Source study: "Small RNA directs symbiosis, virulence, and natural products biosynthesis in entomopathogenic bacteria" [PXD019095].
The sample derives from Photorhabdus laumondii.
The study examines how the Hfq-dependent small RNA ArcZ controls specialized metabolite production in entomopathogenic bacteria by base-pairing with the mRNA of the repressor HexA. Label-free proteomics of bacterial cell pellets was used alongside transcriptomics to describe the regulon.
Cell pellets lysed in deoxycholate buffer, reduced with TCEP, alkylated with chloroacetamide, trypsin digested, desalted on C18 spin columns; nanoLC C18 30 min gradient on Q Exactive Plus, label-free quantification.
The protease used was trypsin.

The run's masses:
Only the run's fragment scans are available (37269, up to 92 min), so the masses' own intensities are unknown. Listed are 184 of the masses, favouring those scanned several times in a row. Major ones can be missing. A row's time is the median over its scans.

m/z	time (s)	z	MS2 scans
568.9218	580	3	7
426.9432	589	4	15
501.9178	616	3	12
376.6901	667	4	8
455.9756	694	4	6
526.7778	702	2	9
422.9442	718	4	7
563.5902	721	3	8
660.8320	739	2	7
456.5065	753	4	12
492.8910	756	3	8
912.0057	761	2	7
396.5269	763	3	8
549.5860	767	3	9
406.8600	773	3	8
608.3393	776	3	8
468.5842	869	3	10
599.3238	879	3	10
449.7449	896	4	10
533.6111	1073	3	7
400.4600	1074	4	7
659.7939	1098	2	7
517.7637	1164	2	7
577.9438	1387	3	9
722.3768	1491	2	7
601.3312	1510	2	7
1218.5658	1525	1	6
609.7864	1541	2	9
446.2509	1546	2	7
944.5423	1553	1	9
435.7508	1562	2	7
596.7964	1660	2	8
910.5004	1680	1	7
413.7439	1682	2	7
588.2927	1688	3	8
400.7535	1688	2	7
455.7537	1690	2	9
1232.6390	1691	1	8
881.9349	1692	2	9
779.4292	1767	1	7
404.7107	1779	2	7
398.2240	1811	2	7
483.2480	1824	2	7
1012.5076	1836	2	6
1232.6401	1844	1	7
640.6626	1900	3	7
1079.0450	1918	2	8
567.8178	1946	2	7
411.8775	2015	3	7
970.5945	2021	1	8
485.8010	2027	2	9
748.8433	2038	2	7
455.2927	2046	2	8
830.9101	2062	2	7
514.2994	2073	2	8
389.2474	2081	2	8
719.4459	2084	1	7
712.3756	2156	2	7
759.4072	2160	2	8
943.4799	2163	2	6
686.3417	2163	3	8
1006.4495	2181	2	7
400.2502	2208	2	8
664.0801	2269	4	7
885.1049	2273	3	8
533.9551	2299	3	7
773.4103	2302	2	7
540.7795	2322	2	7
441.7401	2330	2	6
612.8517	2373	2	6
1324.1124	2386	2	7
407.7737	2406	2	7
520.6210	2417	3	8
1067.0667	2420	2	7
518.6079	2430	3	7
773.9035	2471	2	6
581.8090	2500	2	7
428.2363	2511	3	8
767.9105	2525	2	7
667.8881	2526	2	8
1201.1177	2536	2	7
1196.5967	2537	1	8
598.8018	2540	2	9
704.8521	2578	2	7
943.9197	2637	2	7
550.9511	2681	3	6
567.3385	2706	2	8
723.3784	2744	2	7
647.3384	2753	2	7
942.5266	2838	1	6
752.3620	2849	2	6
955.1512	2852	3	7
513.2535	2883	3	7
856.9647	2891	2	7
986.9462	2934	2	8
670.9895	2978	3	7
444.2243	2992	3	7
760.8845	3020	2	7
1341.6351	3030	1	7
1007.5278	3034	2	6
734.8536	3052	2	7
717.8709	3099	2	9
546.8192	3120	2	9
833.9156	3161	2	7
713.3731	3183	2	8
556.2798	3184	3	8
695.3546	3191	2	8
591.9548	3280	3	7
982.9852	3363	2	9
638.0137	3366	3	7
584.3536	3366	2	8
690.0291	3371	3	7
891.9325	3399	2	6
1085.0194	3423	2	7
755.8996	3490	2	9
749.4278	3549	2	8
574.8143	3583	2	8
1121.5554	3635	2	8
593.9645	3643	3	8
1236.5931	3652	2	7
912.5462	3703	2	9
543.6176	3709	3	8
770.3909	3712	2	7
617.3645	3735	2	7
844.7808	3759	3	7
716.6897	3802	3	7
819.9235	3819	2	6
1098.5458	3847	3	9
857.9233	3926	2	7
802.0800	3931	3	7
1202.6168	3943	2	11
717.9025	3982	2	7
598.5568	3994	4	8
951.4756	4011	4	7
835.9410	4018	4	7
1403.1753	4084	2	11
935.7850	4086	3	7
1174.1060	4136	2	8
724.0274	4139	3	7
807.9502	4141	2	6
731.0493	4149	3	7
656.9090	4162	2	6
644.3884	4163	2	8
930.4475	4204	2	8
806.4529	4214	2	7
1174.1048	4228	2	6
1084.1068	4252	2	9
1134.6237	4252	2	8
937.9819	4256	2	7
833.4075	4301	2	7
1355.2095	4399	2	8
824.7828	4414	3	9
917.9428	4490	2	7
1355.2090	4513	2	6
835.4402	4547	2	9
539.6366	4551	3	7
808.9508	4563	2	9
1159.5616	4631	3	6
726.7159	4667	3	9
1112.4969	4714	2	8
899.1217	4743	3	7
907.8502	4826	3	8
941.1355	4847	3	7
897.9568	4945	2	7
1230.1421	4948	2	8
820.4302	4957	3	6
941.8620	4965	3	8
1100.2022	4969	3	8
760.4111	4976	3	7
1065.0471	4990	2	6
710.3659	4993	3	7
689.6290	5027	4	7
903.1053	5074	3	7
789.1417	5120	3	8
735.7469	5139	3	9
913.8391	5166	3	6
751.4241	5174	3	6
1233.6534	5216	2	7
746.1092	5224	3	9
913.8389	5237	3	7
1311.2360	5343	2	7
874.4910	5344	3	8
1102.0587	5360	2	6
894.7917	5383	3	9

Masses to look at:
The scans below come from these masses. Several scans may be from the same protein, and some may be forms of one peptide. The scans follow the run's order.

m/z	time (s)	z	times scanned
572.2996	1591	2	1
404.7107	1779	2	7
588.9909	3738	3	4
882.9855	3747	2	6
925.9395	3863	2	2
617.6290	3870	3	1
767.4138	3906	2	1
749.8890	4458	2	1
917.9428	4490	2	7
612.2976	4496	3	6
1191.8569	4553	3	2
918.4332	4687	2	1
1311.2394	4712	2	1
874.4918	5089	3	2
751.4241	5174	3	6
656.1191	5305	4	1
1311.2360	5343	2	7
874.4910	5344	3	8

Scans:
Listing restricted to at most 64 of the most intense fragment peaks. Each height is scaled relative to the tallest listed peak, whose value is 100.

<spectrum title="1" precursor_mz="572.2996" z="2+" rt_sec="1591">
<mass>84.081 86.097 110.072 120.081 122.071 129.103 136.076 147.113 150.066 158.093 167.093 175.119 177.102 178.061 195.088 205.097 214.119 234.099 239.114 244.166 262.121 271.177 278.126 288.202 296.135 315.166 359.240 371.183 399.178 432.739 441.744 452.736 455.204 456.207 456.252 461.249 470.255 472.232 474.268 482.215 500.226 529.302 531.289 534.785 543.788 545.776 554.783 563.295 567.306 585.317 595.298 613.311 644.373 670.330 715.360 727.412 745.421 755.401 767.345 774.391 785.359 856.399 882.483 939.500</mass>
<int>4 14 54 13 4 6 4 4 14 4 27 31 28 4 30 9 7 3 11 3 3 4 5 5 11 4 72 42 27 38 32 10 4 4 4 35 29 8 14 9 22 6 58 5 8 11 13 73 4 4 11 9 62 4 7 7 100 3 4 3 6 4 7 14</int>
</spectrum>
Identified fragments:
* 175.119 = y1 +R
* 543.788 = y9 2+
* 315.166 = b3 +GRT
* 529.302 = b5 +TL
* 158.093 = y1-NH3
* 534.785 = y9-H2O 2+
* 563.295 = precursor-H2O 2+
* 86.097 = imm(L/I)
* 110.072 = imm(H)
Putative IDs: {"GRTTLSEHSR": "70%", "something else": "30%"}
Protein: Photorhabdus luminescens subsp. laumondii TTO1 complete genome segment 11/17 (plu3224, Q7N268), if the peptide is right

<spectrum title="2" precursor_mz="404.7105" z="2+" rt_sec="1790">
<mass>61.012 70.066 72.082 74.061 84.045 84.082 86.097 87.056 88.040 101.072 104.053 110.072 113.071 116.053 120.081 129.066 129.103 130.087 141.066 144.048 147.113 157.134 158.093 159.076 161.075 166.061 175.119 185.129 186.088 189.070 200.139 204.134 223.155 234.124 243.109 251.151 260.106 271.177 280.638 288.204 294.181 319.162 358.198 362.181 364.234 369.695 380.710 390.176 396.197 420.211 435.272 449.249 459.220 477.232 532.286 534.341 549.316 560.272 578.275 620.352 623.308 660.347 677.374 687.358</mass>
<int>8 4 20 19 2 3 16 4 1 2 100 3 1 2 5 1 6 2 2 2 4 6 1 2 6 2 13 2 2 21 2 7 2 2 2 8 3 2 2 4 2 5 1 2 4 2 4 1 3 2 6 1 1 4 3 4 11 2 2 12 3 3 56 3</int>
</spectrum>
Identified fragments:
* 175.119 = y1 +R
* 288.204 = y2 +L
* 435.272 = y3 +F
* 549.316 = y4 +N
* 620.352 = y5 +A
* 677.374 = y6 +G
* 189.070 = b2 +MG
* 260.106 = b3 +A
* 158.093 = y1-NH3
* 271.177 = y2-NH3
* 532.286 = y4-NH3
* 660.347 = y6-NH3
* 161.075 = a2
* 396.197 = precursor-NH3 2+
* 101.072 = internal-GA-CO
* 129.066 = internal-GA
* 186.088 = internal-AN
* 243.109 = internal-GAN
* 390.176 = internal-GANF
* 86.097 = imm(L/I)
* 87.056 = imm(N)
* 104.053 = imm(M)
* 120.081 = imm(F)
Putative IDs: {"MGANFLR": "99%"}
Protein: Elongation factor G (fusA, Q7N9B2)

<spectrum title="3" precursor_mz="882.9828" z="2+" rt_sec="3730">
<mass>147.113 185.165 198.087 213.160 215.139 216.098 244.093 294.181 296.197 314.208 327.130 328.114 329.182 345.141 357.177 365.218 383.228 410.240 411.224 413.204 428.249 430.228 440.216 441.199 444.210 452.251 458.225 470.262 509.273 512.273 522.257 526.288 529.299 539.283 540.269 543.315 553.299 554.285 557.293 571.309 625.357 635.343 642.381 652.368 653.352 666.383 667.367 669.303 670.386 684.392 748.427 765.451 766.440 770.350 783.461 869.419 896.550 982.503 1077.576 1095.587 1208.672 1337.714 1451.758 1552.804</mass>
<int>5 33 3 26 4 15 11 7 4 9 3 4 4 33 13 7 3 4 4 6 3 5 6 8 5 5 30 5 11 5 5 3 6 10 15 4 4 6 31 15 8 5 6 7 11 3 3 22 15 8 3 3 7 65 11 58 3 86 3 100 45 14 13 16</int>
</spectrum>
Identified fragments:
* 147.113 = y1 +K
* 294.181 = y2 +F
* 365.218 = y3 +A
* 452.251 = y4 +S
* 509.273 = y5 +G
* 669.303 = y6 +C(+57.02)
* 770.350 = y7 +T
* 869.419 = y8 +V
* 982.503 = y9 +L
* 1095.587 = y10 +I
* 1208.672 = y11 +I
* 1337.714 = y12 +E
* 1451.758 = y13 +N
* 1552.804 = y14 +T
* 213.160 = b2 +VL
* 314.208 = b3 +T
* 428.249 = b4 +N
* 557.293 = b5 +E
* 783.461 = b7 +II
* 896.550 = b8 +L
* 1077.576 = y10-H2O
* 296.197 = b3-H2O
* 410.240 = b4-H2O
* 411.224 = b4-NH3
* 539.283 = b5-H2O
* 540.269 = b5-NH3
* 652.368 = b6-H2O
* 653.352 = b6-NH3
* 765.451 = b7-H2O
* 766.440 = b7-NH3
* 185.165 = a2
* 529.299 = a5
* 198.087 = internal-TN-H2O
* 215.139 = internal-LT
* 216.098 = internal-TN
* 244.093 = internal-NE
* 327.130 = internal-TNE-H2O
* 329.182 = internal-LTN
* 345.141 = internal-TNE
* 357.177 = internal-NEI
* 458.225 = internal-LTNE
* 470.262 = internal-NEII
Putative IDs: {"VLTNEIILVTC(+57.02)GSAFK": "99%"}
Protein: Elongation factor G (fusA, Q7N9B2)

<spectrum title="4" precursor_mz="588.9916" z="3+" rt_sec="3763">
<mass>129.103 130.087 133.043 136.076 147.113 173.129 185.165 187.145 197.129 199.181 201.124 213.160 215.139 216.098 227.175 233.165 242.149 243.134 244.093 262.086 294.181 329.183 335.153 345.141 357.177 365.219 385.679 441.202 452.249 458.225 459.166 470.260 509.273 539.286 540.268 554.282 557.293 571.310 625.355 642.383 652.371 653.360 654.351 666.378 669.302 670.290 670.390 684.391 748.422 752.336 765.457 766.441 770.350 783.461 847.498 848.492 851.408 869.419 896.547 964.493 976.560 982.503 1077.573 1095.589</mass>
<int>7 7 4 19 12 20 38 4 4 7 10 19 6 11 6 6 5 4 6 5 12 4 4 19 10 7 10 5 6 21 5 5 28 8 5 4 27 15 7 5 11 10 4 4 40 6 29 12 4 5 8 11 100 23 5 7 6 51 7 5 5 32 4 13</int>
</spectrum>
The same neutral mass as scan 3, at another charge. The peaks in common include that scan's y3, y4, y5, y6, y7, y8, y9 and y10.
Identified fragments:
* 147.113 = y1 +K
* 294.181 = y2 +F
* 365.219 = y3 +A
* 452.249 = y4 +S
* 509.273 = y5 +G
* 669.302 = y6 +C(+57.02)
* 335.153 = y6 2+
* 770.350 = y7 +T
* 385.679 = y7 2+
* 869.419 = y8 +V
* 982.503 = y9 +L
* 1095.589 = y10 +I
* 213.160 = b2 +VL
* 557.293 = b5 +TNE
* 783.461 = b7 +II
* 896.547 = b8 +L
* 129.103 = y1-H2O
* 130.087 = y1-NH3
* 752.336 = y7-H2O
* 851.408 = y8-H2O
* 964.493 = y9-H2O
* 1077.573 = y10-H2O
* 539.286 = b5-H2O
* 540.268 = b5-NH3
* 652.371 = b6-H2O
* 765.457 = b7-H2O
* 766.441 = b7-NH3
* 185.165 = a2
* 173.129 = internal-VT-CO
* 187.145 = internal-LT-CO
* 197.129 = internal-LT-H2O
* 199.181 = internal-II-CO
* 201.124 = internal-VT
* 215.139 = internal-LT
* 216.098 = internal-TN
* 227.175 = internal-II
* 243.134 = internal-EI
* 244.093 = internal-NE
* 262.086 = internal-TC(+57.02)
* 329.183 = internal-LTN
* 345.141 = internal-TNE
* 357.177 = internal-NEI
* 458.225 = internal-LTNE
* 470.260 = internal-NEII
* 133.043 = imm(C(cam))
Putative IDs: {"VLTNEIILVTC(+57.02)GSAFK": "99%"}
Protein: Elongation factor G (fusA, Q7N9B2)

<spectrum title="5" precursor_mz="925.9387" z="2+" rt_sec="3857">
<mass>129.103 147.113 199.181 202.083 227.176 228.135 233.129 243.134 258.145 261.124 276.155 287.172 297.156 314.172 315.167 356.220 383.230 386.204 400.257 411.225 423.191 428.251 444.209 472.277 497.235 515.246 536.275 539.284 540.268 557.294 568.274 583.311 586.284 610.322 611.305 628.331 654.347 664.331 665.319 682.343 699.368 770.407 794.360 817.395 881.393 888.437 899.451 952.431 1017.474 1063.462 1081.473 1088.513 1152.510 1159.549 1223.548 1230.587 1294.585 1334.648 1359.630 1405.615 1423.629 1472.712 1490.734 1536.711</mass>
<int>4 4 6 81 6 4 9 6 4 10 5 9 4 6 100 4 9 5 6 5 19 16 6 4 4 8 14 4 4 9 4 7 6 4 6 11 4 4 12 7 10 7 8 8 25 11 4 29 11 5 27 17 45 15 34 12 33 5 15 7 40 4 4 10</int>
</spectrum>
Identified fragments:
* 147.113 = y1 +K
* 276.155 = y2 +E
* 423.191 = y3 +M(+15.99)
* 536.275 = y4 +L
* 665.319 = y5 +E
* 794.360 = y6 +E
* 881.393 = y7 +S
* 952.431 = y8 +A
* 1081.473 = y9 +E
* 1152.510 = y10 +A
* 1223.548 = y11 +A
* 1294.585 = y12 +A
* 1423.629 = y13 +E
* 1536.711 = y14 +I
* 202.083 = b2 +SN
* 315.167 = b3 +L
* 428.251 = b4 +I
* 557.294 = b5 +E
* 628.331 = b6 +A
* 699.368 = b7 +A
* 770.407 = b8 +A
* 899.451 = b9 +E
* 129.103 = y1-H2O
* 258.145 = y2-H2O
* 472.277 = y4-CH4SO
* 817.395 = y7-CH4SO
* 888.437 = y8-CH4SO
* 1017.474 = y9-CH4SO
* 1063.462 = y9-H2O
* 1088.513 = y10-CH4SO
* 1159.549 = y11-CH4SO
* 1230.587 = y12-CH4SO
* 1359.630 = y13-CH4SO
* 1405.615 = y13-H2O
* 1472.712 = y14-CH4SO
* 297.156 = b3-H2O
* 411.225 = b4-NH3
* 539.284 = b5-H2O
* 540.268 = b5-NH3
* 610.322 = b6-H2O
* 611.305 = b6-NH3
* 682.343 = b7-NH3
* 287.172 = a3
* 400.257 = a4
* 199.181 = internal-LI-CO
* 227.176 = internal-LI
* 228.135 = internal-NL
* 233.129 = internal-LM(+15.99)-CO
* 243.134 = internal-IE
* 261.124 = internal-LM(+15.99)
* 314.172 = internal-IEA
* 356.220 = internal-LIE
Putative IDs: {"SNLIEAAAEASEELM(+15.99)EK": "99%"}
Protein: Elongation factor G (fusA, Q7N9B2)

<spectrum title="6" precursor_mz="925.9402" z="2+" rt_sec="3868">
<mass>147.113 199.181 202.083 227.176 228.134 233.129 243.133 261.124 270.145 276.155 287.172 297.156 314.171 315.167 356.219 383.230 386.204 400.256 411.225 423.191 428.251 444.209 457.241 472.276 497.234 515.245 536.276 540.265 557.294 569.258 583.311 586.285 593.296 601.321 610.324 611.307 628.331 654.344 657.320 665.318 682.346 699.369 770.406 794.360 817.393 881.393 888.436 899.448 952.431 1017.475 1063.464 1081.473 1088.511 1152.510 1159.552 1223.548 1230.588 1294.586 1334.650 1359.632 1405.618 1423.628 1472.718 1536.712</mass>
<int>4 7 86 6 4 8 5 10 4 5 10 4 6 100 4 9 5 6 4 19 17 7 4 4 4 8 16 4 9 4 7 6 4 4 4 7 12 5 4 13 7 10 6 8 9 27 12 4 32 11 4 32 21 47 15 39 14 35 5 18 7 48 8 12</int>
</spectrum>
The same precursor as scan 5 and at about the same time. Shared peaks include scan 5's y7, y8, y9, y10, y11, y12, y13 and y14.
Identified fragments:
* 147.113 = y1 +K
* 276.155 = y2 +E
* 423.191 = y3 +M(+15.99)
* 536.276 = y4 +L
* 665.318 = y5 +E
* 794.360 = y6 +E
* 881.393 = y7 +S
* 952.431 = y8 +A
* 1081.473 = y9 +E
* 1152.510 = y10 +A
* 1223.548 = y11 +A
* 1294.586 = y12 +A
* 1423.628 = y13 +E
* 1536.712 = y14 +I
* 202.083 = b2 +SN
* 315.167 = b3 +L
* 428.251 = b4 +I
* 557.294 = b5 +E
* 628.331 = b6 +A
* 699.369 = b7 +A
* 770.406 = b8 +A
* 899.448 = b9 +E
* 472.276 = y4-CH4SO
* 601.321 = y5-CH4SO
* 817.393 = y7-CH4SO
* 888.436 = y8-CH4SO
* 1017.475 = y9-CH4SO
* 1063.464 = y9-H2O
* 1088.511 = y10-CH4SO
* 1159.552 = y11-CH4SO
* 1230.588 = y12-CH4SO
* 1359.632 = y13-CH4SO
* 1405.618 = y13-H2O
* 1472.718 = y14-CH4SO
* 297.156 = b3-H2O
* 411.225 = b4-NH3
* 540.265 = b5-NH3
* 610.324 = b6-H2O
* 611.307 = b6-NH3
* 682.346 = b7-NH3
* 287.172 = a3
* 400.256 = a4
* 199.181 = internal-LI-CO
* 227.176 = internal-LI
* 228.134 = internal-NL
* 233.129 = internal-LM(+15.99)-CO
* 243.133 = internal-IE
* 261.124 = internal-LM(+15.99)
* 314.171 = internal-IEA
* 356.219 = internal-LIE
Putative IDs: {"SNLIEAAAEASEELM(+15.99)EK": "99%"}
Protein: Elongation factor G (fusA, Q7N9B2)

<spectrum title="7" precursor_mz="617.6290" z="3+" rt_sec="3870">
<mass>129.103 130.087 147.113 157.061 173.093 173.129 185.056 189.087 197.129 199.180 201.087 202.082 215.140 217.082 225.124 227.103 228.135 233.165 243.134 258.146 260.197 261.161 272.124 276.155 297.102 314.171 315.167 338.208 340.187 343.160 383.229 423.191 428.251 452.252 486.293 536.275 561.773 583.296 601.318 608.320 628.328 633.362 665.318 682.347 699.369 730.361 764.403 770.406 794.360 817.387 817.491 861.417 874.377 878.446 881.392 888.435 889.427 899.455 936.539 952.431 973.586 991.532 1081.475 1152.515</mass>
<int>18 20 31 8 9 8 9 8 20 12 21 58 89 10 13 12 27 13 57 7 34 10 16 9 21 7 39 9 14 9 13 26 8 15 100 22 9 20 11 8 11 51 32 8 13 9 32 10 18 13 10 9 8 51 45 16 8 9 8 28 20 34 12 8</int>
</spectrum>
The same neutral mass as scan 6, in a different charge state and at about the same time. Recurring here: scan 6's y3, y4, y5, y6, y7, y8, y9 and y10.
Identified fragments:
* 147.113 = y1 +K
* 276.155 = y2 +E
* 423.191 = y3 +M(+15.99)
* 536.275 = y4 +L
* 665.318 = y5 +E
* 794.360 = y6 +E
* 881.392 = y7 +S
* 952.431 = y8 +A
* 1081.475 = y9 +E
* 1152.515 = y10 +A
* 202.082 = b2 +SN
* 315.167 = b3 +L
* 428.251 = b4 +I
* 628.328 = b6 +EA
* 699.369 = b7 +A
* 770.406 = b8 +A
* 899.455 = b9 +E
* 129.103 = y1-H2O
* 130.087 = y1-NH3
* 258.146 = y2-H2O
* 601.318 = y5-CH4SO
* 730.361 = y6-CH4SO
* 817.387 = y7-CH4SO
* 888.435 = y8-CH4SO
* 185.056 = b2-NH3
* 682.347 = b7-NH3
* 272.124 = internal-EAA
* 314.171 = internal-IEA
* 343.160 = internal-EAAA
* 889.427 = y8-CH4SO M+1
Putative IDs: {"SNLIEAAAEASEELM(+15.99)EK": "99%"}
Protein: Elongation factor G (fusA, Q7N9B2)
Probably co-isolated: ELLNMFPELK/2 at m/z 617.33, with b2 243.134, y2 260.197, y4 486.293, y5 633.362, y6 764.403, y7 878.446, y8 991.532

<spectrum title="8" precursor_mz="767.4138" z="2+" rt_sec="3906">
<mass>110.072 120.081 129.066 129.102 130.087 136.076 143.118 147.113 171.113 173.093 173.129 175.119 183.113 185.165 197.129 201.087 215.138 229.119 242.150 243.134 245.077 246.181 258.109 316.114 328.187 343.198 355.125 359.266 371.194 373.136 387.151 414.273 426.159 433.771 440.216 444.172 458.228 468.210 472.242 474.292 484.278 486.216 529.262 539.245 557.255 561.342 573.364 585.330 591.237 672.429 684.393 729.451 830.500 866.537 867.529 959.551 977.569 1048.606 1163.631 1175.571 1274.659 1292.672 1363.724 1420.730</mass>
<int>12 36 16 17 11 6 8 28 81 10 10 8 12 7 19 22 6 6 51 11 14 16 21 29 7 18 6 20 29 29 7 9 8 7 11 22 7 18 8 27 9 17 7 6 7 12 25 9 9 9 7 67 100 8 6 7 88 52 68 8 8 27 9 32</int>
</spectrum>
Identified fragments:
* 147.113 = y1 +K
* 246.181 = y2 +V
* 359.266 = y3 +L
* 474.292 = y4 +D
* 573.364 = y5 +V
* 672.429 = y6 +V
* 729.451 = y7 +G
* 830.500 = y8 +T
* 977.569 = y9 +F
* 1048.606 = y10 +A
* 1163.631 = y11 +D
* 1292.672 = y12 +E
* 1363.724 = y13 +A
* 1420.730 = y14 +G
* 171.113 = b2 +IG
* 242.150 = b3 +A
* 371.194 = b4 +E
* 486.216 = b5 +D
* 557.255 = b6 +A
* 129.102 = y1-H2O
* 130.087 = y1-NH3
* 959.551 = y9-H2O
* 1274.659 = y12-H2O
* 468.210 = b5-H2O
* 539.245 = b6-H2O
* 143.118 = a2
* 343.198 = a4
* 458.228 = a5
* 529.262 = a6
* 129.066 = internal-GA
* 173.093 = internal-AE-CO
* 201.087 = internal-AE
* 229.119 = internal-DL
* 245.077 = internal-ED
* 258.109 = internal-GAE
* 316.114 = internal-AED
* 328.187 = internal-VDL
* 373.136 = internal-GAED
* 387.151 = internal-AEDA
* 120.081 = imm(F)
Putative IDs: {"IGAEDAFTGVVDLVK": "99%"}
Protein: Elongation factor G (fusA, Q7N9B2)

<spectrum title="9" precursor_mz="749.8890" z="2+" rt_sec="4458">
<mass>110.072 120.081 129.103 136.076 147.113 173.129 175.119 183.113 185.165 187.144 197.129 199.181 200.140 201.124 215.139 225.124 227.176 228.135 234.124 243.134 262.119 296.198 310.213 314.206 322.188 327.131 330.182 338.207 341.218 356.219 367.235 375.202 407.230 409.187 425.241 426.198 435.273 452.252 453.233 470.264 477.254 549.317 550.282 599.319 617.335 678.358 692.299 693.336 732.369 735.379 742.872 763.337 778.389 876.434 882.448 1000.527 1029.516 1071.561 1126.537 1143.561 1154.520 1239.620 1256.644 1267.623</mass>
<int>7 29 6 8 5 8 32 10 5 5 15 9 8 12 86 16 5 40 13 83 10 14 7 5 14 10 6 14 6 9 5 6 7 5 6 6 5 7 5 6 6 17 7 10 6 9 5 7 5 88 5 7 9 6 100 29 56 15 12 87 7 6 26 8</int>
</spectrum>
Identified fragments:
* 175.119 = y1 +R
* 322.188 = y2 +F
* 435.273 = y3 +L
* 549.317 = y4 +N
* 678.358 = y5 +E
* 735.379 = y6 +G
* 882.448 = y7 +F
* 1029.516 = y8 +F
* 1143.561 = y9 +N
* 1256.644 = y10 +I
* 243.134 = b2 +EL
* 356.219 = b3 +I
* 470.264 = b4 +N
* 617.335 = b5 +F
* 1126.537 = y9-NH3
* 1239.620 = y10-NH3
* 225.124 = b2-H2O
* 338.207 = b3-H2O
* 452.252 = b4-H2O
* 453.233 = b4-NH3
* 599.319 = b5-H2O
* 215.139 = a2
* 199.181 = internal-LI-CO
* 200.140 = internal-IN-CO
* 227.176 = internal-LI
* 228.135 = internal-IN
* 234.124 = internal-NF-CO
* 262.119 = internal-NF
* 341.218 = internal-LIN
* 375.202 = internal-INF
* 409.187 = internal-NFF
* 120.081 = imm(F)
Putative IDs: {"ELINFFGENLFR": "99%"}
Protein: Arginine decarboxylase (GPY51_21180, A0A6L9JPJ7)

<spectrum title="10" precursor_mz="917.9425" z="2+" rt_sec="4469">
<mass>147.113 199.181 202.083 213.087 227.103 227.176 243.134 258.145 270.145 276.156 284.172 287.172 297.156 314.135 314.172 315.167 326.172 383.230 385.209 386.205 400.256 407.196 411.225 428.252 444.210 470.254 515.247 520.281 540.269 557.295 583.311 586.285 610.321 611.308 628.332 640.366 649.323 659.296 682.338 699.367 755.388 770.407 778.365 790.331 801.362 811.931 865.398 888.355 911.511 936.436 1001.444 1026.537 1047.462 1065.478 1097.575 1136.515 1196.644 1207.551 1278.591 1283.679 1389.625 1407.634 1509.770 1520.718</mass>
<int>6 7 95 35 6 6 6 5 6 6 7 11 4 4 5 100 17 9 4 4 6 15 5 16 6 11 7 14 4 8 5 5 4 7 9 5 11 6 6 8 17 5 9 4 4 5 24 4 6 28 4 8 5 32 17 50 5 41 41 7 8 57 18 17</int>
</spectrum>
Compared with scan 5, the neutral mass is about 15.99 Da lighter. Recurring here: that scan's b3, b4, b5, b6, b7, b8, y1 and y2. Moved by the same mass: scan 5's y3 to 407.196, y4 to 520.281, y5 to 649.323, y6 to 778.365, y7 to 865.398.
Identified fragments:
* 147.113 = y1 +K
* 276.156 = y2 +E
* 407.196 = y3 +M
* 520.281 = y4 +L
* 649.323 = y5 +E
* 778.365 = y6 +E
* 865.398 = y7 +S
* 936.436 = y8 +A
* 1065.478 = y9 +E
* 1136.515 = y10 +A
* 1207.551 = y11 +A
* 1278.591 = y12 +A
* 1407.634 = y13 +E
* 1520.718 = y14 +I
* 202.083 = b2 +SN
* 315.167 = b3 +L
* 428.252 = b4 +I
* 557.295 = b5 +E
* 628.332 = b6 +A
* 699.367 = b7 +A
* 770.407 = b8 +A
* 258.145 = y2-H2O
* 1047.462 = y9-H2O
* 1389.625 = y13-H2O
* 297.156 = b3-H2O
* 411.225 = b4-NH3
* 540.269 = b5-NH3
* 610.321 = b6-H2O
* 611.308 = b6-NH3
* 682.338 = b7-NH3
* 287.172 = a3
* 400.256 = a4
* 199.181 = internal-LI-CO
* 227.176 = internal-LI
* 243.134 = internal-IE
* 314.172 = internal-IEA
* 385.209 = internal-IEAA
Putative IDs: {"SNLIEAAAEASEELMEK": "99%"}
Protein: Elongation factor G (fusA, Q7N9B2)

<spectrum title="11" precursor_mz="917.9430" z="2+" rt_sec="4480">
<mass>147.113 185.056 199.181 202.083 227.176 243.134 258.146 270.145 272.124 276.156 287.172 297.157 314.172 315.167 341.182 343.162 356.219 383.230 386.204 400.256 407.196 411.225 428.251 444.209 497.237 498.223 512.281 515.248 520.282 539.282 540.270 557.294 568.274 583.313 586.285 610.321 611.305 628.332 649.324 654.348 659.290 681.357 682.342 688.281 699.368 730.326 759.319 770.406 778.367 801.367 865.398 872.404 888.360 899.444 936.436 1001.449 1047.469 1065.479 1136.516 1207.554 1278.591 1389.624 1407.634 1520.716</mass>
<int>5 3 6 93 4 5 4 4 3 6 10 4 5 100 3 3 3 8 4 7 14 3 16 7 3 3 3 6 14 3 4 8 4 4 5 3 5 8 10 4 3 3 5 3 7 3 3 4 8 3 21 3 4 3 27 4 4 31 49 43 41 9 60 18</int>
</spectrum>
Same precursor as scan 10 and at about the same time. The peaks in common include scan 10's y7, y8, y9, y10, y11, y12, y13 and y14.
Identified fragments:
* 147.113 = y1 +K
* 276.156 = y2 +E
* 407.196 = y3 +M
* 520.282 = y4 +L
* 649.324 = y5 +E
* 778.367 = y6 +E
* 865.398 = y7 +S
* 936.436 = y8 +A
* 1065.479 = y9 +E
* 1136.516 = y10 +A
* 1207.554 = y11 +A
* 1278.591 = y12 +A
* 1407.634 = y13 +E
* 1520.716 = y14 +I
* 202.083 = b2 +SN
* 315.167 = b3 +L
* 428.251 = b4 +I
* 557.294 = b5 +E
* 628.332 = b6 +A
* 699.368 = b7 +A
* 770.406 = b8 +A
* 899.444 = b9 +E
* 258.146 = y2-H2O
* 1047.469 = y9-H2O
* 1389.624 = y13-H2O
* 185.056 = b2-NH3
* 297.157 = b3-H2O
* 411.225 = b4-NH3
* 539.282 = b5-H2O
* 540.270 = b5-NH3
* 610.321 = b6-H2O
* 611.305 = b6-NH3
* 681.357 = b7-H2O
* 682.342 = b7-NH3
* 287.172 = a3
* 400.256 = a4
* 199.181 = internal-LI-CO
* 227.176 = internal-LI
* 243.134 = internal-IE
* 272.124 = internal-EAA
* 314.172 = internal-IEA
* 343.162 = internal-EAAA
* 356.219 = internal-LIE
Putative IDs: {"SNLIEAAAEASEELMEK": "99%"}
Protein: Elongation factor G (fusA, Q7N9B2)

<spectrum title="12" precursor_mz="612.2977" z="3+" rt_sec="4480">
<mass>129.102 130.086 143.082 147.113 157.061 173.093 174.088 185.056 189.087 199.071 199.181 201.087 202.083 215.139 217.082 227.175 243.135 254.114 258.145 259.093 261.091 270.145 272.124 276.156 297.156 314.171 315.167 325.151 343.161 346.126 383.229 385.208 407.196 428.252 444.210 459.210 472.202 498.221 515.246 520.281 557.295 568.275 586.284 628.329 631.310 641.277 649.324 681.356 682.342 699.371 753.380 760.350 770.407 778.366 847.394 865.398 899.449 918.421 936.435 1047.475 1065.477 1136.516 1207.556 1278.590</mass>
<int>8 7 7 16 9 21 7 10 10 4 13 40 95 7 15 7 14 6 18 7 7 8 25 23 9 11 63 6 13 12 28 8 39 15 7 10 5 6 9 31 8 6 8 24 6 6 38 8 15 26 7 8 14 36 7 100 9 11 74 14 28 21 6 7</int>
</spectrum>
Same neutral mass as scan 11, at another charge and at about the same time. The peaks in common include that scan's y5, y6, y7, y8, y9, y10, y11 and y12.
Identified fragments:
* 147.113 = y1 +K
* 276.156 = y2 +E
* 407.196 = y3 +M
* 520.281 = y4 +L
* 649.324 = y5 +E
* 778.366 = y6 +E
* 865.398 = y7 +S
* 936.435 = y8 +A
* 1065.477 = y9 +E
* 1136.516 = y10 +A
* 1207.556 = y11 +A
* 1278.590 = y12 +A
* 202.083 = b2 +SN
* 315.167 = b3 +L
* 428.252 = b4 +I
* 557.295 = b5 +E
* 628.329 = b6 +A
* 699.371 = b7 +A
* 770.407 = b8 +A
* 899.449 = b9 +E
* 129.102 = y1-H2O
* 130.086 = y1-NH3
* 258.145 = y2-H2O
* 631.310 = y5-H2O
* 760.350 = y6-H2O
* 847.394 = y7-H2O
* 918.421 = y8-H2O
* 1047.475 = y9-H2O
* 185.056 = b2-NH3
* 297.156 = b3-H2O
* 681.356 = b7-H2O
* 682.342 = b7-NH3
* 753.380 = b8-NH3
* 174.088 = a2
* 143.082 = internal-AA
* 173.093 = internal-EA-CO
* 189.087 = internal-SE-CO
* 199.071 = internal-SE-H2O
* 199.181 = internal-LI-CO
* 201.087 = internal-EA
* 215.139 = internal-IE-CO
* 217.082 = internal-SE
* 227.175 = internal-LI
* 243.135 = internal-IE
* 254.114 = internal-EAA-H2O
* 259.093 = internal-EE
* 261.091 = internal-ME
* 272.124 = internal-EAA
* 314.171 = internal-IEA
* 343.161 = internal-EAAA
* 346.126 = internal-SEE
* 385.208 = internal-IEAA
* 459.210 = internal-SEEL
Putative IDs: {"SNLIEAAAEASEELMEK": "99%"}
Protein: Elongation factor G (fusA, Q7N9B2)

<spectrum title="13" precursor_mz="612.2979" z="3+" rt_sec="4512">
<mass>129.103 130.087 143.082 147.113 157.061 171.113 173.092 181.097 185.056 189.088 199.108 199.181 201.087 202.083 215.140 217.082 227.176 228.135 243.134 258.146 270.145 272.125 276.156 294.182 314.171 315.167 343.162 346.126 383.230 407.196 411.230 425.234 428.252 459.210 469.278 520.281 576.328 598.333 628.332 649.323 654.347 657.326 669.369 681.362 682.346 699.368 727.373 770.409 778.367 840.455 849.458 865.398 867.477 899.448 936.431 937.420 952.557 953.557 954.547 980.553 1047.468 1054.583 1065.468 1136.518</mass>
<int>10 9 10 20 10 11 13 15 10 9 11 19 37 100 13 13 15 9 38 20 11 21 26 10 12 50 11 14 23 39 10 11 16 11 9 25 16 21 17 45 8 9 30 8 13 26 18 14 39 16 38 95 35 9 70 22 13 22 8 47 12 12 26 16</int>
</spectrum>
The same neutral mass as scan 11, at another charge. Recurring here: scan 11's y2, y3, y4, y5, y6, y7, y8 and y10.
Identified fragments:
* 147.113 = y1 +K
* 276.156 = y2 +E
* 407.196 = y3 +M
* 520.281 = y4 +L
* 649.323 = y5 +E
* 778.367 = y6 +E
* 865.398 = y7 +S
* 936.431 = y8 +A
* 1136.518 = y10 +AE
* 202.083 = b2 +SN
* 315.167 = b3 +L
* 428.252 = b4 +I
* 628.332 = b6 +EA
* 699.368 = b7 +A
* 770.409 = b8 +A
* 899.448 = b9 +E
* 129.103 = y1-H2O
* 130.087 = y1-NH3
* 258.146 = y2-H2O
* 1047.468 = y9-H2O
* 185.056 = b2-NH3
* 681.362 = b7-H2O
* 682.346 = b7-NH3
* 143.082 = internal-AA
* 173.092 = internal-EA-CO
* 189.088 = internal-SE-CO
* 199.181 = internal-LI-CO
* 201.087 = internal-EA
* 215.140 = internal-IE-CO
* 217.082 = internal-SE
* 227.176 = internal-LI
* 228.135 = internal-NL
* 243.134 = internal-IE
* 272.125 = internal-EAA
* 314.171 = internal-IEA
* 343.162 = internal-EAAA
* 346.126 = internal-SEE
* 459.210 = internal-SEEL
* 937.420 = y8 M+1
Putative IDs: {"SNLIEAAAEASEELMEK": "99%"}
Protein: Elongation factor G (fusA, Q7N9B2)

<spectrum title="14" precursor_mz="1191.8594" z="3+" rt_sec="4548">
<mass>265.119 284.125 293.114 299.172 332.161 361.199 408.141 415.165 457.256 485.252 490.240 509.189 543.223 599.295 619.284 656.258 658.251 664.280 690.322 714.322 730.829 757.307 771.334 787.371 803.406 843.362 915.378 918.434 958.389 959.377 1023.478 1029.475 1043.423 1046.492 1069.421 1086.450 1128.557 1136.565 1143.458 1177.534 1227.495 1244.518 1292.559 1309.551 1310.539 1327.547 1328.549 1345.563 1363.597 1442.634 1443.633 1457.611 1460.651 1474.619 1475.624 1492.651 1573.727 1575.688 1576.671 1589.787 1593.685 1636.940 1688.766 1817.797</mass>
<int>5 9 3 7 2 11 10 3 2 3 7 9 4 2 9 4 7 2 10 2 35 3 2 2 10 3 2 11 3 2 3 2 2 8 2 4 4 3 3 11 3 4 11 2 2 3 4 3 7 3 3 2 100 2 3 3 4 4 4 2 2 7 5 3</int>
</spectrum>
Identified fragments:
* 361.199 = y2 +WR
* 490.240 = y3 +E
* 619.284 = y4 +E
* 690.322 = y5 +A
* 803.406 = y6 +L
* 918.434 = y7 +D
* 1046.492 = y8 +Q
* 1177.534 = y9 +M
* 1292.559 = y10 +D
* 1363.597 = y11 +A
* 1460.651 = y12 +P
* 730.829 = y12 2+
* 1573.727 = y13 +I
* 787.371 = y13 2+
* 1688.766 = y14 +D
* 1817.797 = y15 +E
* 299.172 = b3 +AIN
* 485.252 = b4 +W
* 599.295 = b5 +N
* 714.322 = b6 +D
* 843.362 = b7 +E
* 958.389 = b8 +D
* 1086.450 = b9 +Q
* 1244.518 = b11 +GT
* 1345.563 = b12 +T
* 1593.685 = b14 +FT
* 1442.634 = y12-H2O
* 1443.633 = y12-NH3
* 1069.421 = b9-NH3
* 1227.495 = b11-NH3
* 1327.547 = b12-H2O
* 1328.549 = b12-NH3
* 1474.619 = b13-H2O
* 1576.671 = b14-NH3
* 457.256 = a4
* 265.119 = internal-TY
* 284.125 = internal-PAD
* 293.114 = internal-YE
* 408.141 = internal-YED
* 415.165 = internal-PADM
* 509.189 = internal-TYED
* 543.223 = internal-PADMQ
* 658.251 = internal-PADMQD
* 959.377 = b8 M+1
* 1475.624 = b13-H2O M+1
Putative IDs: {"AINWNDEDQGTTFTYEDIPADMQDLAEEWR": "90%"}
Protein: Elongation factor G (fusA, Q7N9B2)

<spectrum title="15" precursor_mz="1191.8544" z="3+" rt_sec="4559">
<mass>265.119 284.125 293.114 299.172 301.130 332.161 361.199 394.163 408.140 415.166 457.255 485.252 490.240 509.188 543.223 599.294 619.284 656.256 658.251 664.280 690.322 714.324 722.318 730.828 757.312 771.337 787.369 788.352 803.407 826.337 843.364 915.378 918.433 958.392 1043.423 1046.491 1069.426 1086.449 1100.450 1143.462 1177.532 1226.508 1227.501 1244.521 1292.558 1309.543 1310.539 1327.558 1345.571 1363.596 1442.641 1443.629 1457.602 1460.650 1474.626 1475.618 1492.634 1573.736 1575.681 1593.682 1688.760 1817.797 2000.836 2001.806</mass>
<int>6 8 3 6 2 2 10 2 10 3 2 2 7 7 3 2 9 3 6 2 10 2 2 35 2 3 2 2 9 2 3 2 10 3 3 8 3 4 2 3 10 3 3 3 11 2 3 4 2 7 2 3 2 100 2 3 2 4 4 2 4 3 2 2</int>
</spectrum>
Same precursor as scan 14 and at about the same time. Recurring here: that scan's y10, y11, y12, y12 2+, y13, y13 2+, y14 and y15.
Identified fragments:
* 361.199 = y2 +WR
* 490.240 = y3 +E
* 619.284 = y4 +E
* 690.322 = y5 +A
* 803.407 = y6 +L
* 918.433 = y7 +D
* 1046.491 = y8 +Q
* 1177.532 = y9 +M
* 1292.558 = y10 +D
* 1363.596 = y11 +A
* 1460.650 = y12 +P
* 730.828 = y12 2+
* 1573.736 = y13 +I
* 787.369 = y13 2+
* 1688.760 = y14 +D
* 1817.797 = y15 +E
* 299.172 = b3 +AIN
* 485.252 = b4 +W
* 599.294 = b5 +N
* 714.324 = b6 +D
* 843.364 = b7 +E
* 958.392 = b8 +D
* 1086.449 = b9 +Q
* 1143.462 = b10 +G
* 1244.521 = b11 +T
* 1345.571 = b12 +T
* 1492.634 = b13 +F
* 1593.682 = b14 +T
* 1442.641 = y12-H2O
* 1443.629 = y12-NH3
* 722.318 = y12-NH3 2+
* 826.337 = b7-NH3
* 1069.426 = b9-NH3
* 1226.508 = b11-H2O
* 1227.501 = b11-NH3
* 1327.558 = b12-H2O
* 1474.626 = b13-H2O
* 1475.618 = b13-NH3
* 1575.681 = b14-H2O
* 457.255 = a4
* 265.119 = internal-TY
* 284.125 = internal-PAD
* 293.114 = internal-YE
* 301.130 = internal-NW
* 394.163 = internal-TYE
* 408.140 = internal-YED
* 415.166 = internal-NWN
* 509.188 = internal-TYED
* 543.223 = internal-PADMQ
* 658.251 = internal-PADMQD
Putative IDs: {"AINWNDEDQGTTFTYEDIPADMQDLAEEWR": "99%"}
Protein: Elongation factor G (fusA, Q7N9B2)

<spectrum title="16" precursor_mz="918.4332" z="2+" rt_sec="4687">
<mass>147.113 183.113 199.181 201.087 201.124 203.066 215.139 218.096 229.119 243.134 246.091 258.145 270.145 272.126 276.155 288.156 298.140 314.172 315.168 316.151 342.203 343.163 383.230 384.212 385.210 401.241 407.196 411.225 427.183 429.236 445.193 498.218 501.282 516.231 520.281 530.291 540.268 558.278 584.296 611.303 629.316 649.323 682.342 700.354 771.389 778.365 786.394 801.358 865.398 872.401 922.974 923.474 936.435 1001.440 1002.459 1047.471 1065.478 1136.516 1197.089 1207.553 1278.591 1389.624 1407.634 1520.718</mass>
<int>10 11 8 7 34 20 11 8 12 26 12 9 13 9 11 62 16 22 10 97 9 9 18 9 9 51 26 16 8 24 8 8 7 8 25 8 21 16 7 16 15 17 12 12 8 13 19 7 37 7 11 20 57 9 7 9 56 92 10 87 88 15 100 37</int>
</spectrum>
Relative to scan 13, this peptide measures about 0.98 Da heavier. Recurring here: that scan's y2, y3, y4, y5, y6, y7, y8 and y10. Moved by the same mass: that scan's b2 to 203.066, b3 to 316.151, b4 to 429.236, b6 to 629.316, b7 to 700.354.
Identified fragments:
* 147.113 = y1 +K
* 276.155 = y2 +E
* 407.196 = y3 +M
* 520.281 = y4 +L
* 649.323 = y5 +E
* 778.365 = y6 +E
* 865.398 = y7 +S
* 936.435 = y8 +A
* 1065.478 = y9 +E
* 1136.516 = y10 +A
* 1207.553 = y11 +A
* 1278.591 = y12 +A
* 1407.634 = y13 +E
* 1520.718 = y14 +I
* 203.066 = b2 +SN(+0.98)
* 316.151 = b3 +L
* 429.236 = b4 +I
* 558.278 = b5 +E
* 629.316 = b6 +A
* 700.354 = b7 +A
* 771.389 = b8 +A
* 258.145 = y2-H2O
* 1047.471 = y9-H2O
* 1389.624 = y13-H2O
* 298.140 = b3-H2O
* 411.225 = b4-H2O
* 540.268 = b5-H2O
* 611.303 = b6-H2O
* 682.342 = b7-H2O
* 288.156 = a3
* 401.241 = a4
* 530.291 = a5
* 201.087 = internal-EA
* 201.124 = internal-N(+0.98)L-CO
* 215.139 = internal-IE-CO
* 229.119 = internal-N(+0.98)L
* 243.134 = internal-IE
* 272.126 = internal-EAA
* 314.172 = internal-IEA
* 342.203 = internal-N(+0.98)LI
* 343.163 = internal-EAAA
* 385.210 = internal-IEAA
Putative IDs: {"SN(+0.98)LIEAAAEASEELMEK": "98%"}
Protein: Elongation factor G (fusA, Q7N9B2)

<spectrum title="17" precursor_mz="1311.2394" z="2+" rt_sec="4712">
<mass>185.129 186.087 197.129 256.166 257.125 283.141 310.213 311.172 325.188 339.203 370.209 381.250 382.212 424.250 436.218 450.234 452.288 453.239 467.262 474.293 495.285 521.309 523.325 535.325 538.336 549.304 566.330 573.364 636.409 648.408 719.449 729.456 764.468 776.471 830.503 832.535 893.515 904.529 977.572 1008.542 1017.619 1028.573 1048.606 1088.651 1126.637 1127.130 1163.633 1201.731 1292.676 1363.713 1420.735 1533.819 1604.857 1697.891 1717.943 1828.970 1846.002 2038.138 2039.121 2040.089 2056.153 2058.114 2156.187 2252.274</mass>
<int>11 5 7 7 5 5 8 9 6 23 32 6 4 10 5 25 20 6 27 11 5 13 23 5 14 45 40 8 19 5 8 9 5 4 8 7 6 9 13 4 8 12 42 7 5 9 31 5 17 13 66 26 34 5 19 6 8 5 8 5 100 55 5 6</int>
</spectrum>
Relative to scan 8, this peptide measures about 1087.65 Da heavier. Shared peaks include that scan's y7, y8, y9, y10, y11, y12, y13 and y14.
Identified fragments:
* 474.293 = y4
* 573.364 = y5 +V
* 729.456 = y7 +GV
* 830.503 = y8 +T
* 977.572 = y9 +F
* 1048.606 = y10 +A
* 1163.633 = y11 +D
* 1292.676 = y12 +E
* 1363.713 = y13 +A
* 1420.735 = y14 +G
* 1533.819 = y15 +I
* 1604.857 = y16 +A
* 1717.943 = y17 +L
* 1846.002 = y18 +Q
* 2056.153 = y20 +PL
* 1028.573 = y20 2+
* 2252.274 = y22 +PV
* 1126.637 = y22 2+
* 185.129 = b2 +LA
* 256.166 = b3 +A
* 370.209 = b4 +N
* 467.262 = b5 +P
* 566.330 = b6 +V
* 776.471 = b8 +PL
* 904.529 = b9 +Q
* 1017.619 = b10 +L
* 1088.651 = b11 +A
* 1201.731 = b12 +I
* 1828.970 = y18-NH3
* 2038.138 = y20-H2O
* 2039.121 = y20-NH3
* 450.234 = b5-NH3
* 549.304 = b6-NH3
* 538.336 = a6
* 186.087 = internal-AN
* 197.129 = internal-PV
* 257.125 = internal-AAN
* 283.141 = internal-ANP
* 310.213 = internal-VPL
* 311.172 = internal-NPV
* 339.203 = internal-PLQ
* 382.212 = internal-ANPV
* 452.288 = internal-PLQL
* 523.325 = internal-PLQLA
* 535.325 = internal-PVPLQ
* 636.409 = internal-PLQLAI
* 648.408 = internal-PVPLQL
* 1127.130 = y22 2+ M+1
Putative IDs: {"LAANPVPLQLAIGAEDAFTGVVDLVK": "99%"}
Protein: Elongation factor G (fusA, Q7N9B2)

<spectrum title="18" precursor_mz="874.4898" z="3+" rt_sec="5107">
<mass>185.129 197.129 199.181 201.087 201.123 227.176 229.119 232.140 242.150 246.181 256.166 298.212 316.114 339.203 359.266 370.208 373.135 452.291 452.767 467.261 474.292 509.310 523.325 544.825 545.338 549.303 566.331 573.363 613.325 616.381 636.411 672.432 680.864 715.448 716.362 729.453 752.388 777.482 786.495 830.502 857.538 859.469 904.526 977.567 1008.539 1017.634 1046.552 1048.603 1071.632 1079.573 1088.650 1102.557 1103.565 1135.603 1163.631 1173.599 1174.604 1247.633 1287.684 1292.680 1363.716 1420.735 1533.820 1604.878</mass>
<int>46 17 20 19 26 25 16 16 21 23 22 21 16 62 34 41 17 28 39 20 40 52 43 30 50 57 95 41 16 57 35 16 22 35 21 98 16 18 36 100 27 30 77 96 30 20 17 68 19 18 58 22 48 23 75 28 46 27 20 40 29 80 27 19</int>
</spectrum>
Same neutral mass as scan 17, in a different charge state, but 7 min later. Recurring here: that scan's y8, y9, y10, y11, y12, y13, y14 and y15.
Identified fragments:
* 246.181 = y2 +VK
* 359.266 = y3 +L
* 474.292 = y4 +D
* 573.363 = y5 +V
* 672.432 = y6 +V
* 729.453 = y7 +G
* 830.502 = y8 +T
* 977.567 = y9 +F
* 1048.603 = y10 +A
* 1163.631 = y11 +D
* 1292.680 = y12 +E
* 1363.716 = y13 +A
* 1420.735 = y14 +G
* 1533.820 = y15 +I
* 859.469 = y17 2+ +LA
* 185.129 = b2 +LA
* 256.166 = b3 +A
* 370.208 = b4 +N
* 467.261 = b5 +P
* 566.331 = b6 +V
* 904.526 = b9 +PLQ
* 1088.650 = b11 +LA
* 549.303 = b6-NH3
* 1071.632 = b11-NH3
* 197.129 = internal-PV
* 201.087 = internal-AE
* 201.123 = internal-DL-CO
* 229.119 = internal-DL
* 242.150 = internal-LQ
* 298.212 = internal-LAI
* 316.114 = internal-AED
* 339.203 = internal-PLQ
* 373.135 = internal-GAED
* 452.291 = internal-PLQL
* 523.325 = internal-PLQLA
* 636.411 = internal-PLQLAI
Putative IDs: {"LAANPVPLQLAIGAEDAFTGVVDLVK": "99%"}
Protein: Elongation factor G (fusA, Q7N9B2)

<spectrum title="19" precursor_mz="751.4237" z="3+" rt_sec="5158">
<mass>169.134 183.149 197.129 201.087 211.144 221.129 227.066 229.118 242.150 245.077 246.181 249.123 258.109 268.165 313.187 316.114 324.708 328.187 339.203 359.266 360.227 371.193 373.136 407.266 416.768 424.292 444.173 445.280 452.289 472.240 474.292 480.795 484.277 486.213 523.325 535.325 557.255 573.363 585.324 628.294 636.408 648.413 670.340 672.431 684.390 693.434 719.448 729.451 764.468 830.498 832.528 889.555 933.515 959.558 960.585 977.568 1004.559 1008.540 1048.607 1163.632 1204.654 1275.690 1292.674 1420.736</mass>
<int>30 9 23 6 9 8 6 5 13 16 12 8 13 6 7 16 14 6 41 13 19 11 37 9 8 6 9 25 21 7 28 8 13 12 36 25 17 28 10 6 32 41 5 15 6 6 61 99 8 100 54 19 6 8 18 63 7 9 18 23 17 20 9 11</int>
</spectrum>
Against scan 18, the neutral mass is about 369.20 Da lighter. The peaks in common include scan 18's y6, y7, y8, y9, y10, y11, y12 and y14. Moved by the same mass: that scan's b6 to 197.129 (b2 here), b9 to 535.325 (b5 here), b11 to 719.448 (b7 here).
Identified fragments:
* 246.181 = y2 +VK
* 359.266 = y3 +L
* 474.292 = y4 +D
* 573.363 = y5 +V
* 672.431 = y6 +V
* 729.451 = y7 +G
* 830.498 = y8 +T
* 977.568 = y9 +F
* 1048.607 = y10 +A
* 1163.632 = y11 +D
* 1292.674 = y12 +E
* 1420.736 = y14 +GA
* 197.129 = b2 +PV
* 407.266 = b4 +PL
* 535.325 = b5 +Q
* 648.413 = b6 +L
* 719.448 = b7 +A
* 832.528 = b8 +I
* 889.555 = b9 +G
* 960.585 = b10 +A
* 1204.654 = b12 +ED
* 1275.690 = b13 +A
* 959.558 = y9-H2O
* 169.134 = a2
* 183.149 = internal-PL-CO
* 201.087 = internal-AE
* 211.144 = internal-PL
* 221.129 = internal-FT-CO
* 227.066 = internal-ED-H2O
* 229.118 = internal-DL
* 242.150 = internal-LQ
* 245.077 = internal-ED
* 249.123 = internal-FT
* 258.109 = internal-GAE
* 313.187 = internal-QLA
* 316.114 = internal-AED
* 328.187 = internal-VDL
* 339.203 = internal-PLQ
* 371.193 = internal-IGAE
* 373.136 = internal-GAED
* 452.289 = internal-PLQL
* 523.325 = internal-PLQLA
* 636.408 = internal-PLQLAI
Putative IDs: {"PVPLQLAIGAEDAFTGVVDLVK": "99%"}
Protein: Elongation factor G (fusA, Q7N9B2)

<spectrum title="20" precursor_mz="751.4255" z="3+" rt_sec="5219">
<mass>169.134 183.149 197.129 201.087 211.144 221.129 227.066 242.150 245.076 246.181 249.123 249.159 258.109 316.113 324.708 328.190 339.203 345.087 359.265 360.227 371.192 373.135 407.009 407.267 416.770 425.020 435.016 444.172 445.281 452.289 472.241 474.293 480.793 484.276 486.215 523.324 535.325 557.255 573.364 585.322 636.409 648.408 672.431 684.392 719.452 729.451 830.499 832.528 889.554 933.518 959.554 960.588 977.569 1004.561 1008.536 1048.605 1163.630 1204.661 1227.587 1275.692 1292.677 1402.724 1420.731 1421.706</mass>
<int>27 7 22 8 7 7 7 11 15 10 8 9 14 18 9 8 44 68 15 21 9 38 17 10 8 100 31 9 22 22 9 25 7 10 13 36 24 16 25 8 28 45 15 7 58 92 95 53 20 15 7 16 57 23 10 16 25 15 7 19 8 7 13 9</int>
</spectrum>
The same precursor as scan 19. Shared peaks include scan 19's y6, y7, y8, y9, y10, y11, y12 and y14.
Identified fragments:
* 246.181 = y2 +VK
* 359.265 = y3 +L
* 474.293 = y4 +D
* 573.364 = y5 +V
* 672.431 = y6 +V
* 729.451 = y7 +G
* 830.499 = y8 +T
* 977.569 = y9 +F
* 1048.605 = y10 +A
* 1163.630 = y11 +D
* 1292.677 = y12 +E
* 1420.731 = y14 +GA
* 197.129 = b2 +PV
* 407.267 = b4 +PL
* 535.325 = b5 +Q
* 648.408 = b6 +L
* 719.452 = b7 +A
* 832.528 = b8 +I
* 889.554 = b9 +G
* 960.588 = b10 +A
* 1204.661 = b12 +ED
* 1275.692 = b13 +A
* 959.554 = y9-H2O
* 1402.724 = y14-H2O
* 169.134 = a2
* 183.149 = internal-PL-CO
* 201.087 = internal-AE
* 211.144 = internal-PL
* 221.129 = internal-FT-CO
* 227.066 = internal-ED-H2O
* 242.150 = internal-LQ
* 245.076 = internal-ED
* 249.123 = internal-FT
* 258.109 = internal-GAE
* 316.113 = internal-AED
* 328.190 = internal-VDL
* 339.203 = internal-PLQ
* 371.192 = internal-IGAE
* 373.135 = internal-GAED
* 452.289 = internal-PLQL
* 523.324 = internal-PLQLA
* 636.409 = internal-PLQLAI
Putative IDs: {"PVPLQLAIGAEDAFTGVVDLVK": "99%"}
Protein: Elongation factor G (fusA, Q7N9B2)

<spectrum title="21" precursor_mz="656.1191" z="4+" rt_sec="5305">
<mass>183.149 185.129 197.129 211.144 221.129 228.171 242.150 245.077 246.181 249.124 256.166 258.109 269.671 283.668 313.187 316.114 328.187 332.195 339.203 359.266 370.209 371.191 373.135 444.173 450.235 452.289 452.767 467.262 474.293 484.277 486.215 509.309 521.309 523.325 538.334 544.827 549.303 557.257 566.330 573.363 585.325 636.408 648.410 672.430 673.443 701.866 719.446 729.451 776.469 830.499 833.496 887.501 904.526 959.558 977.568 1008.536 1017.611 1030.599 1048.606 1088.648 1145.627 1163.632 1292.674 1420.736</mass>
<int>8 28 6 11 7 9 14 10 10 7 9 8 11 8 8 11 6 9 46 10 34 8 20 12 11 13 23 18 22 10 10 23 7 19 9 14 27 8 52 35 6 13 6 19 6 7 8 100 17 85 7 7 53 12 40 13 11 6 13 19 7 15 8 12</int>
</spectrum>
Same neutral mass as scan 18, in a different charge state, but 3 min later. Recurring here: scan 18's y6, y7, y8, y9, y10, y11, y12 and y14.
Identified fragments:
* 246.181 = y2 +VK
* 359.266 = y3 +L
* 474.293 = y4 +D
* 573.363 = y5 +V
* 672.430 = y6 +V
* 729.451 = y7 +G
* 830.499 = y8 +T
* 977.568 = y9 +F
* 1048.606 = y10 +A
* 1163.632 = y11 +D
* 1292.674 = y12 +E
* 1420.736 = y14 +GA
* 185.129 = b2 +LA
* 256.166 = b3 +A
* 370.209 = b4 +N
* 467.262 = b5 +P
* 566.330 = b6 +V
* 776.469 = b8 +PL
* 904.526 = b9 +Q
* 1017.611 = b10 +L
* 1088.648 = b11 +A
* 959.558 = y9-H2O
* 1030.599 = y10-H2O
* 1145.627 = y11-H2O
* 701.866 = y14-H2O 2+
* 450.235 = b5-NH3
* 549.303 = b6-NH3
* 887.501 = b9-NH3
* 228.171 = a3
* 538.334 = a6
* 183.149 = internal-PL-CO
* 197.129 = internal-PV
* 211.144 = internal-PL
* 221.129 = internal-FT-CO
* 242.150 = internal-LQ
* 245.077 = internal-ED
* 249.124 = internal-FT
* 258.109 = internal-GAE
* 313.187 = internal-QLA
* 316.114 = internal-AED
* 328.187 = internal-VDL
* 339.203 = internal-PLQ
* 371.191 = internal-IGAE
* 373.135 = internal-GAED
* 452.289 = internal-PLQL
* 523.325 = internal-PLQLA
* 636.408 = internal-PLQLAI
* 648.410 = internal-PVPLQL
* 673.443 = y6 M+1
Putative IDs: {"LAANPVPLQLAIGAEDAFTGVVDLVK": "99%"}
Protein: Elongation factor G (fusA, Q7N9B2)

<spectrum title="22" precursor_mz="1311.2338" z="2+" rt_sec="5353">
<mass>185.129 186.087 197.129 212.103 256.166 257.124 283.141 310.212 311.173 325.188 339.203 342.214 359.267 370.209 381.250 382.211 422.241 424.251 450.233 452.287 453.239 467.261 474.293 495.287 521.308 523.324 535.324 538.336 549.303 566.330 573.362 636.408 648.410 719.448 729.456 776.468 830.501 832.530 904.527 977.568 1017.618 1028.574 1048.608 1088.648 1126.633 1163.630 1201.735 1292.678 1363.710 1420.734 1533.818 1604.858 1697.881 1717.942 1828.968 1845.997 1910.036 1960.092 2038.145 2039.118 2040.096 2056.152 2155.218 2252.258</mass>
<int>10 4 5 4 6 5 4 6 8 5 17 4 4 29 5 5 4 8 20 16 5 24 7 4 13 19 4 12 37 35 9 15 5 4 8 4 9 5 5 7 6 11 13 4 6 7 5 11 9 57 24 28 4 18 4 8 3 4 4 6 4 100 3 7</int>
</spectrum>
The same neutral mass as scan 18, in a different charge state, but 4 min later. The peaks in common include that scan's y8, y9, y10, y11, y12, y13, y14 and y15.
Identified fragments:
* 359.267 = y3 +LVK
* 474.293 = y4 +D
* 573.362 = y5 +V
* 729.456 = y7 +GV
* 830.501 = y8 +T
* 977.568 = y9 +F
* 1048.608 = y10 +A
* 1163.630 = y11 +D
* 1292.678 = y12 +E
* 1363.710 = y13 +A
* 1420.734 = y14 +G
* 1533.818 = y15 +I
* 1604.858 = y16 +A
* 1717.942 = y17 +L
* 1845.997 = y18 +Q
* 2056.152 = y20 +PL
* 1028.574 = y20 2+
* 2155.218 = y21 +V
* 2252.258 = y22 +P
* 1126.633 = y22 2+
* 185.129 = b2 +LA
* 256.166 = b3 +A
* 370.209 = b4 +N
* 467.261 = b5 +P
* 566.330 = b6 +V
* 776.468 = b8 +PL
* 904.527 = b9 +Q
* 1017.618 = b10 +L
* 1088.648 = b11 +A
* 1201.735 = b12 +I
* 1828.968 = y18-NH3
* 2039.118 = y20-NH3
* 450.233 = b5-NH3
* 549.303 = b6-NH3
* 342.214 = a4
* 538.336 = a6
* 186.087 = internal-AN
* 197.129 = internal-PV
* 212.103 = internal-NP
* 257.124 = internal-AAN
* 283.141 = internal-ANP
* 310.212 = internal-VPL
* 311.173 = internal-NPV
* 339.203 = internal-PLQ
* 382.211 = internal-ANPV
* 452.287 = internal-PLQL
* 523.324 = internal-PLQLA
* 535.324 = internal-PVPLQ
* 636.408 = internal-PLQLAI
* 648.410 = internal-PVPLQL
* 2040.096 = y20-NH3 M+1
Putative IDs: {"LAANPVPLQLAIGAEDAFTGVVDLVK": "99%"}
Protein: Elongation factor G (fusA, Q7N9B2)

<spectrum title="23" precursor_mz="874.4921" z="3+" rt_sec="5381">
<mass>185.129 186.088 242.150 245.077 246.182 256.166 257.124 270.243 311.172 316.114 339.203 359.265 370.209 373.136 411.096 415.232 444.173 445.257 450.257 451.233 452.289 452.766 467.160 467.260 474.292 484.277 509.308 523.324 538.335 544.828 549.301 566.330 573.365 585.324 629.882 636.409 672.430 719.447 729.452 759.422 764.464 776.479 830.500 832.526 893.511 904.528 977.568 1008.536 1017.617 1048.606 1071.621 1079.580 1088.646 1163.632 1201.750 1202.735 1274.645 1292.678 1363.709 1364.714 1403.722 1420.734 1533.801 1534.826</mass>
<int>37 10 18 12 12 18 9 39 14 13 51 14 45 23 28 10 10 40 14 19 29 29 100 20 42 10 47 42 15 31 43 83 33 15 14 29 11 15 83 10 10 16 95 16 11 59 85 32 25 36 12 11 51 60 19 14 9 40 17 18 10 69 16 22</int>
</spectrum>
Same neutral mass as scan 22, at another charge and at about the same time. The peaks in common include scan 22's y7, y8, y9, y10, y11, y12, y13 and y14.
Identified fragments:
* 246.182 = y2 +VK
* 359.265 = y3 +L
* 474.292 = y4 +D
* 573.365 = y5 +V
* 672.430 = y6 +V
* 729.452 = y7 +G
* 830.500 = y8 +T
* 977.568 = y9 +F
* 1048.606 = y10 +A
* 1163.632 = y11 +D
* 1292.678 = y12 +E
* 1363.709 = y13 +A
* 1420.734 = y14 +G
* 185.129 = b2 +LA
* 256.166 = b3 +A
* 370.209 = b4 +N
* 467.260 = b5 +P
* 566.330 = b6 +V
* 904.528 = b9 +PLQ
* 1017.617 = b10 +L
* 1088.646 = b11 +A
* 1403.722 = y14-NH3
* 549.301 = b6-NH3
* 1071.621 = b11-NH3
* 538.335 = a6
* 186.088 = internal-AN
* 242.150 = internal-LQ
* 245.077 = internal-ED
* 257.124 = internal-AAN
* 311.172 = internal-NPV
* 316.114 = internal-AED
* 339.203 = internal-PLQ
* 373.136 = internal-GAED
* 452.289 = internal-PLQL
* 523.324 = internal-PLQLA
* 636.409 = internal-PLQLAI
* 1364.714 = y13 M+1
Putative IDs: {"LAANPVPLQLAIGAEDAFTGVVDLVK": "99%"}
Protein: Elongation factor G (fusA, Q7N9B2)

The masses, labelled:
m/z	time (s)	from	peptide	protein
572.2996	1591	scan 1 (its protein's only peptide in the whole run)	GRTTLSEHSR (uncertain)	Photorhabdus luminescens subsp. laumondii TTO1 complete genome segment 11/17 (Q7N268), if the peptide is right (rests on one peptide)
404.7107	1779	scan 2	MGANFLR	fusA
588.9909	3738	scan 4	VLTNEIILVTC(+57.02)GSAFK	fusA
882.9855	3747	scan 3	VLTNEIILVTC(+57.02)GSAFK	fusA
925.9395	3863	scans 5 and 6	SNLIEAAAEASEELM(+15.99)EK	fusA
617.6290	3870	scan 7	SNLIEAAAEASEELM(+15.99)EK	fusA
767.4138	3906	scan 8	IGAEDAFTGVVDLVK	fusA
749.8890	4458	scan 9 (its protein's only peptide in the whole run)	ELINFFGENLFR	Arginine decarboxylase (A0A6L9JPJ7) (rests on one peptide)
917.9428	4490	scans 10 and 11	SNLIEAAAEASEELMEK	fusA
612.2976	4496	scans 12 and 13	SNLIEAAAEASEELMEK	fusA
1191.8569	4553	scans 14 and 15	AINWNDEDQGTTFTYEDIPADMQDLAEEWR	fusA
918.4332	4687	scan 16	SN(+0.98)LIEAAAEASEELMEK	fusA
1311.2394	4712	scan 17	LAANPVPLQLAIGAEDAFTGVVDLVK	fusA
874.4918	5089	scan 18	LAANPVPLQLAIGAEDAFTGVVDLVK	fusA
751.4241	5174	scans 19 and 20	PVPLQLAIGAEDAFTGVVDLVK	fusA
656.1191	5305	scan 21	LAANPVPLQLAIGAEDAFTGVVDLVK	fusA
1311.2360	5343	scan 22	LAANPVPLQLAIGAEDAFTGVVDLVK	fusA
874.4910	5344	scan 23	LAANPVPLQLAIGAEDAFTGVVDLVK	fusA

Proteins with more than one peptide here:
- Scans 2, 3, 4, 5, 6, 7, 8, 10, 11, 12, 13, 14, 15, 16, 17, 18, 19, 20, 21, 22 and 23: 7 peptides of Elongation factor G (fusA, Q7N9B2). These scans cover residues 147-153, 162-187, 190-236 and 256-271 of its 702 residues.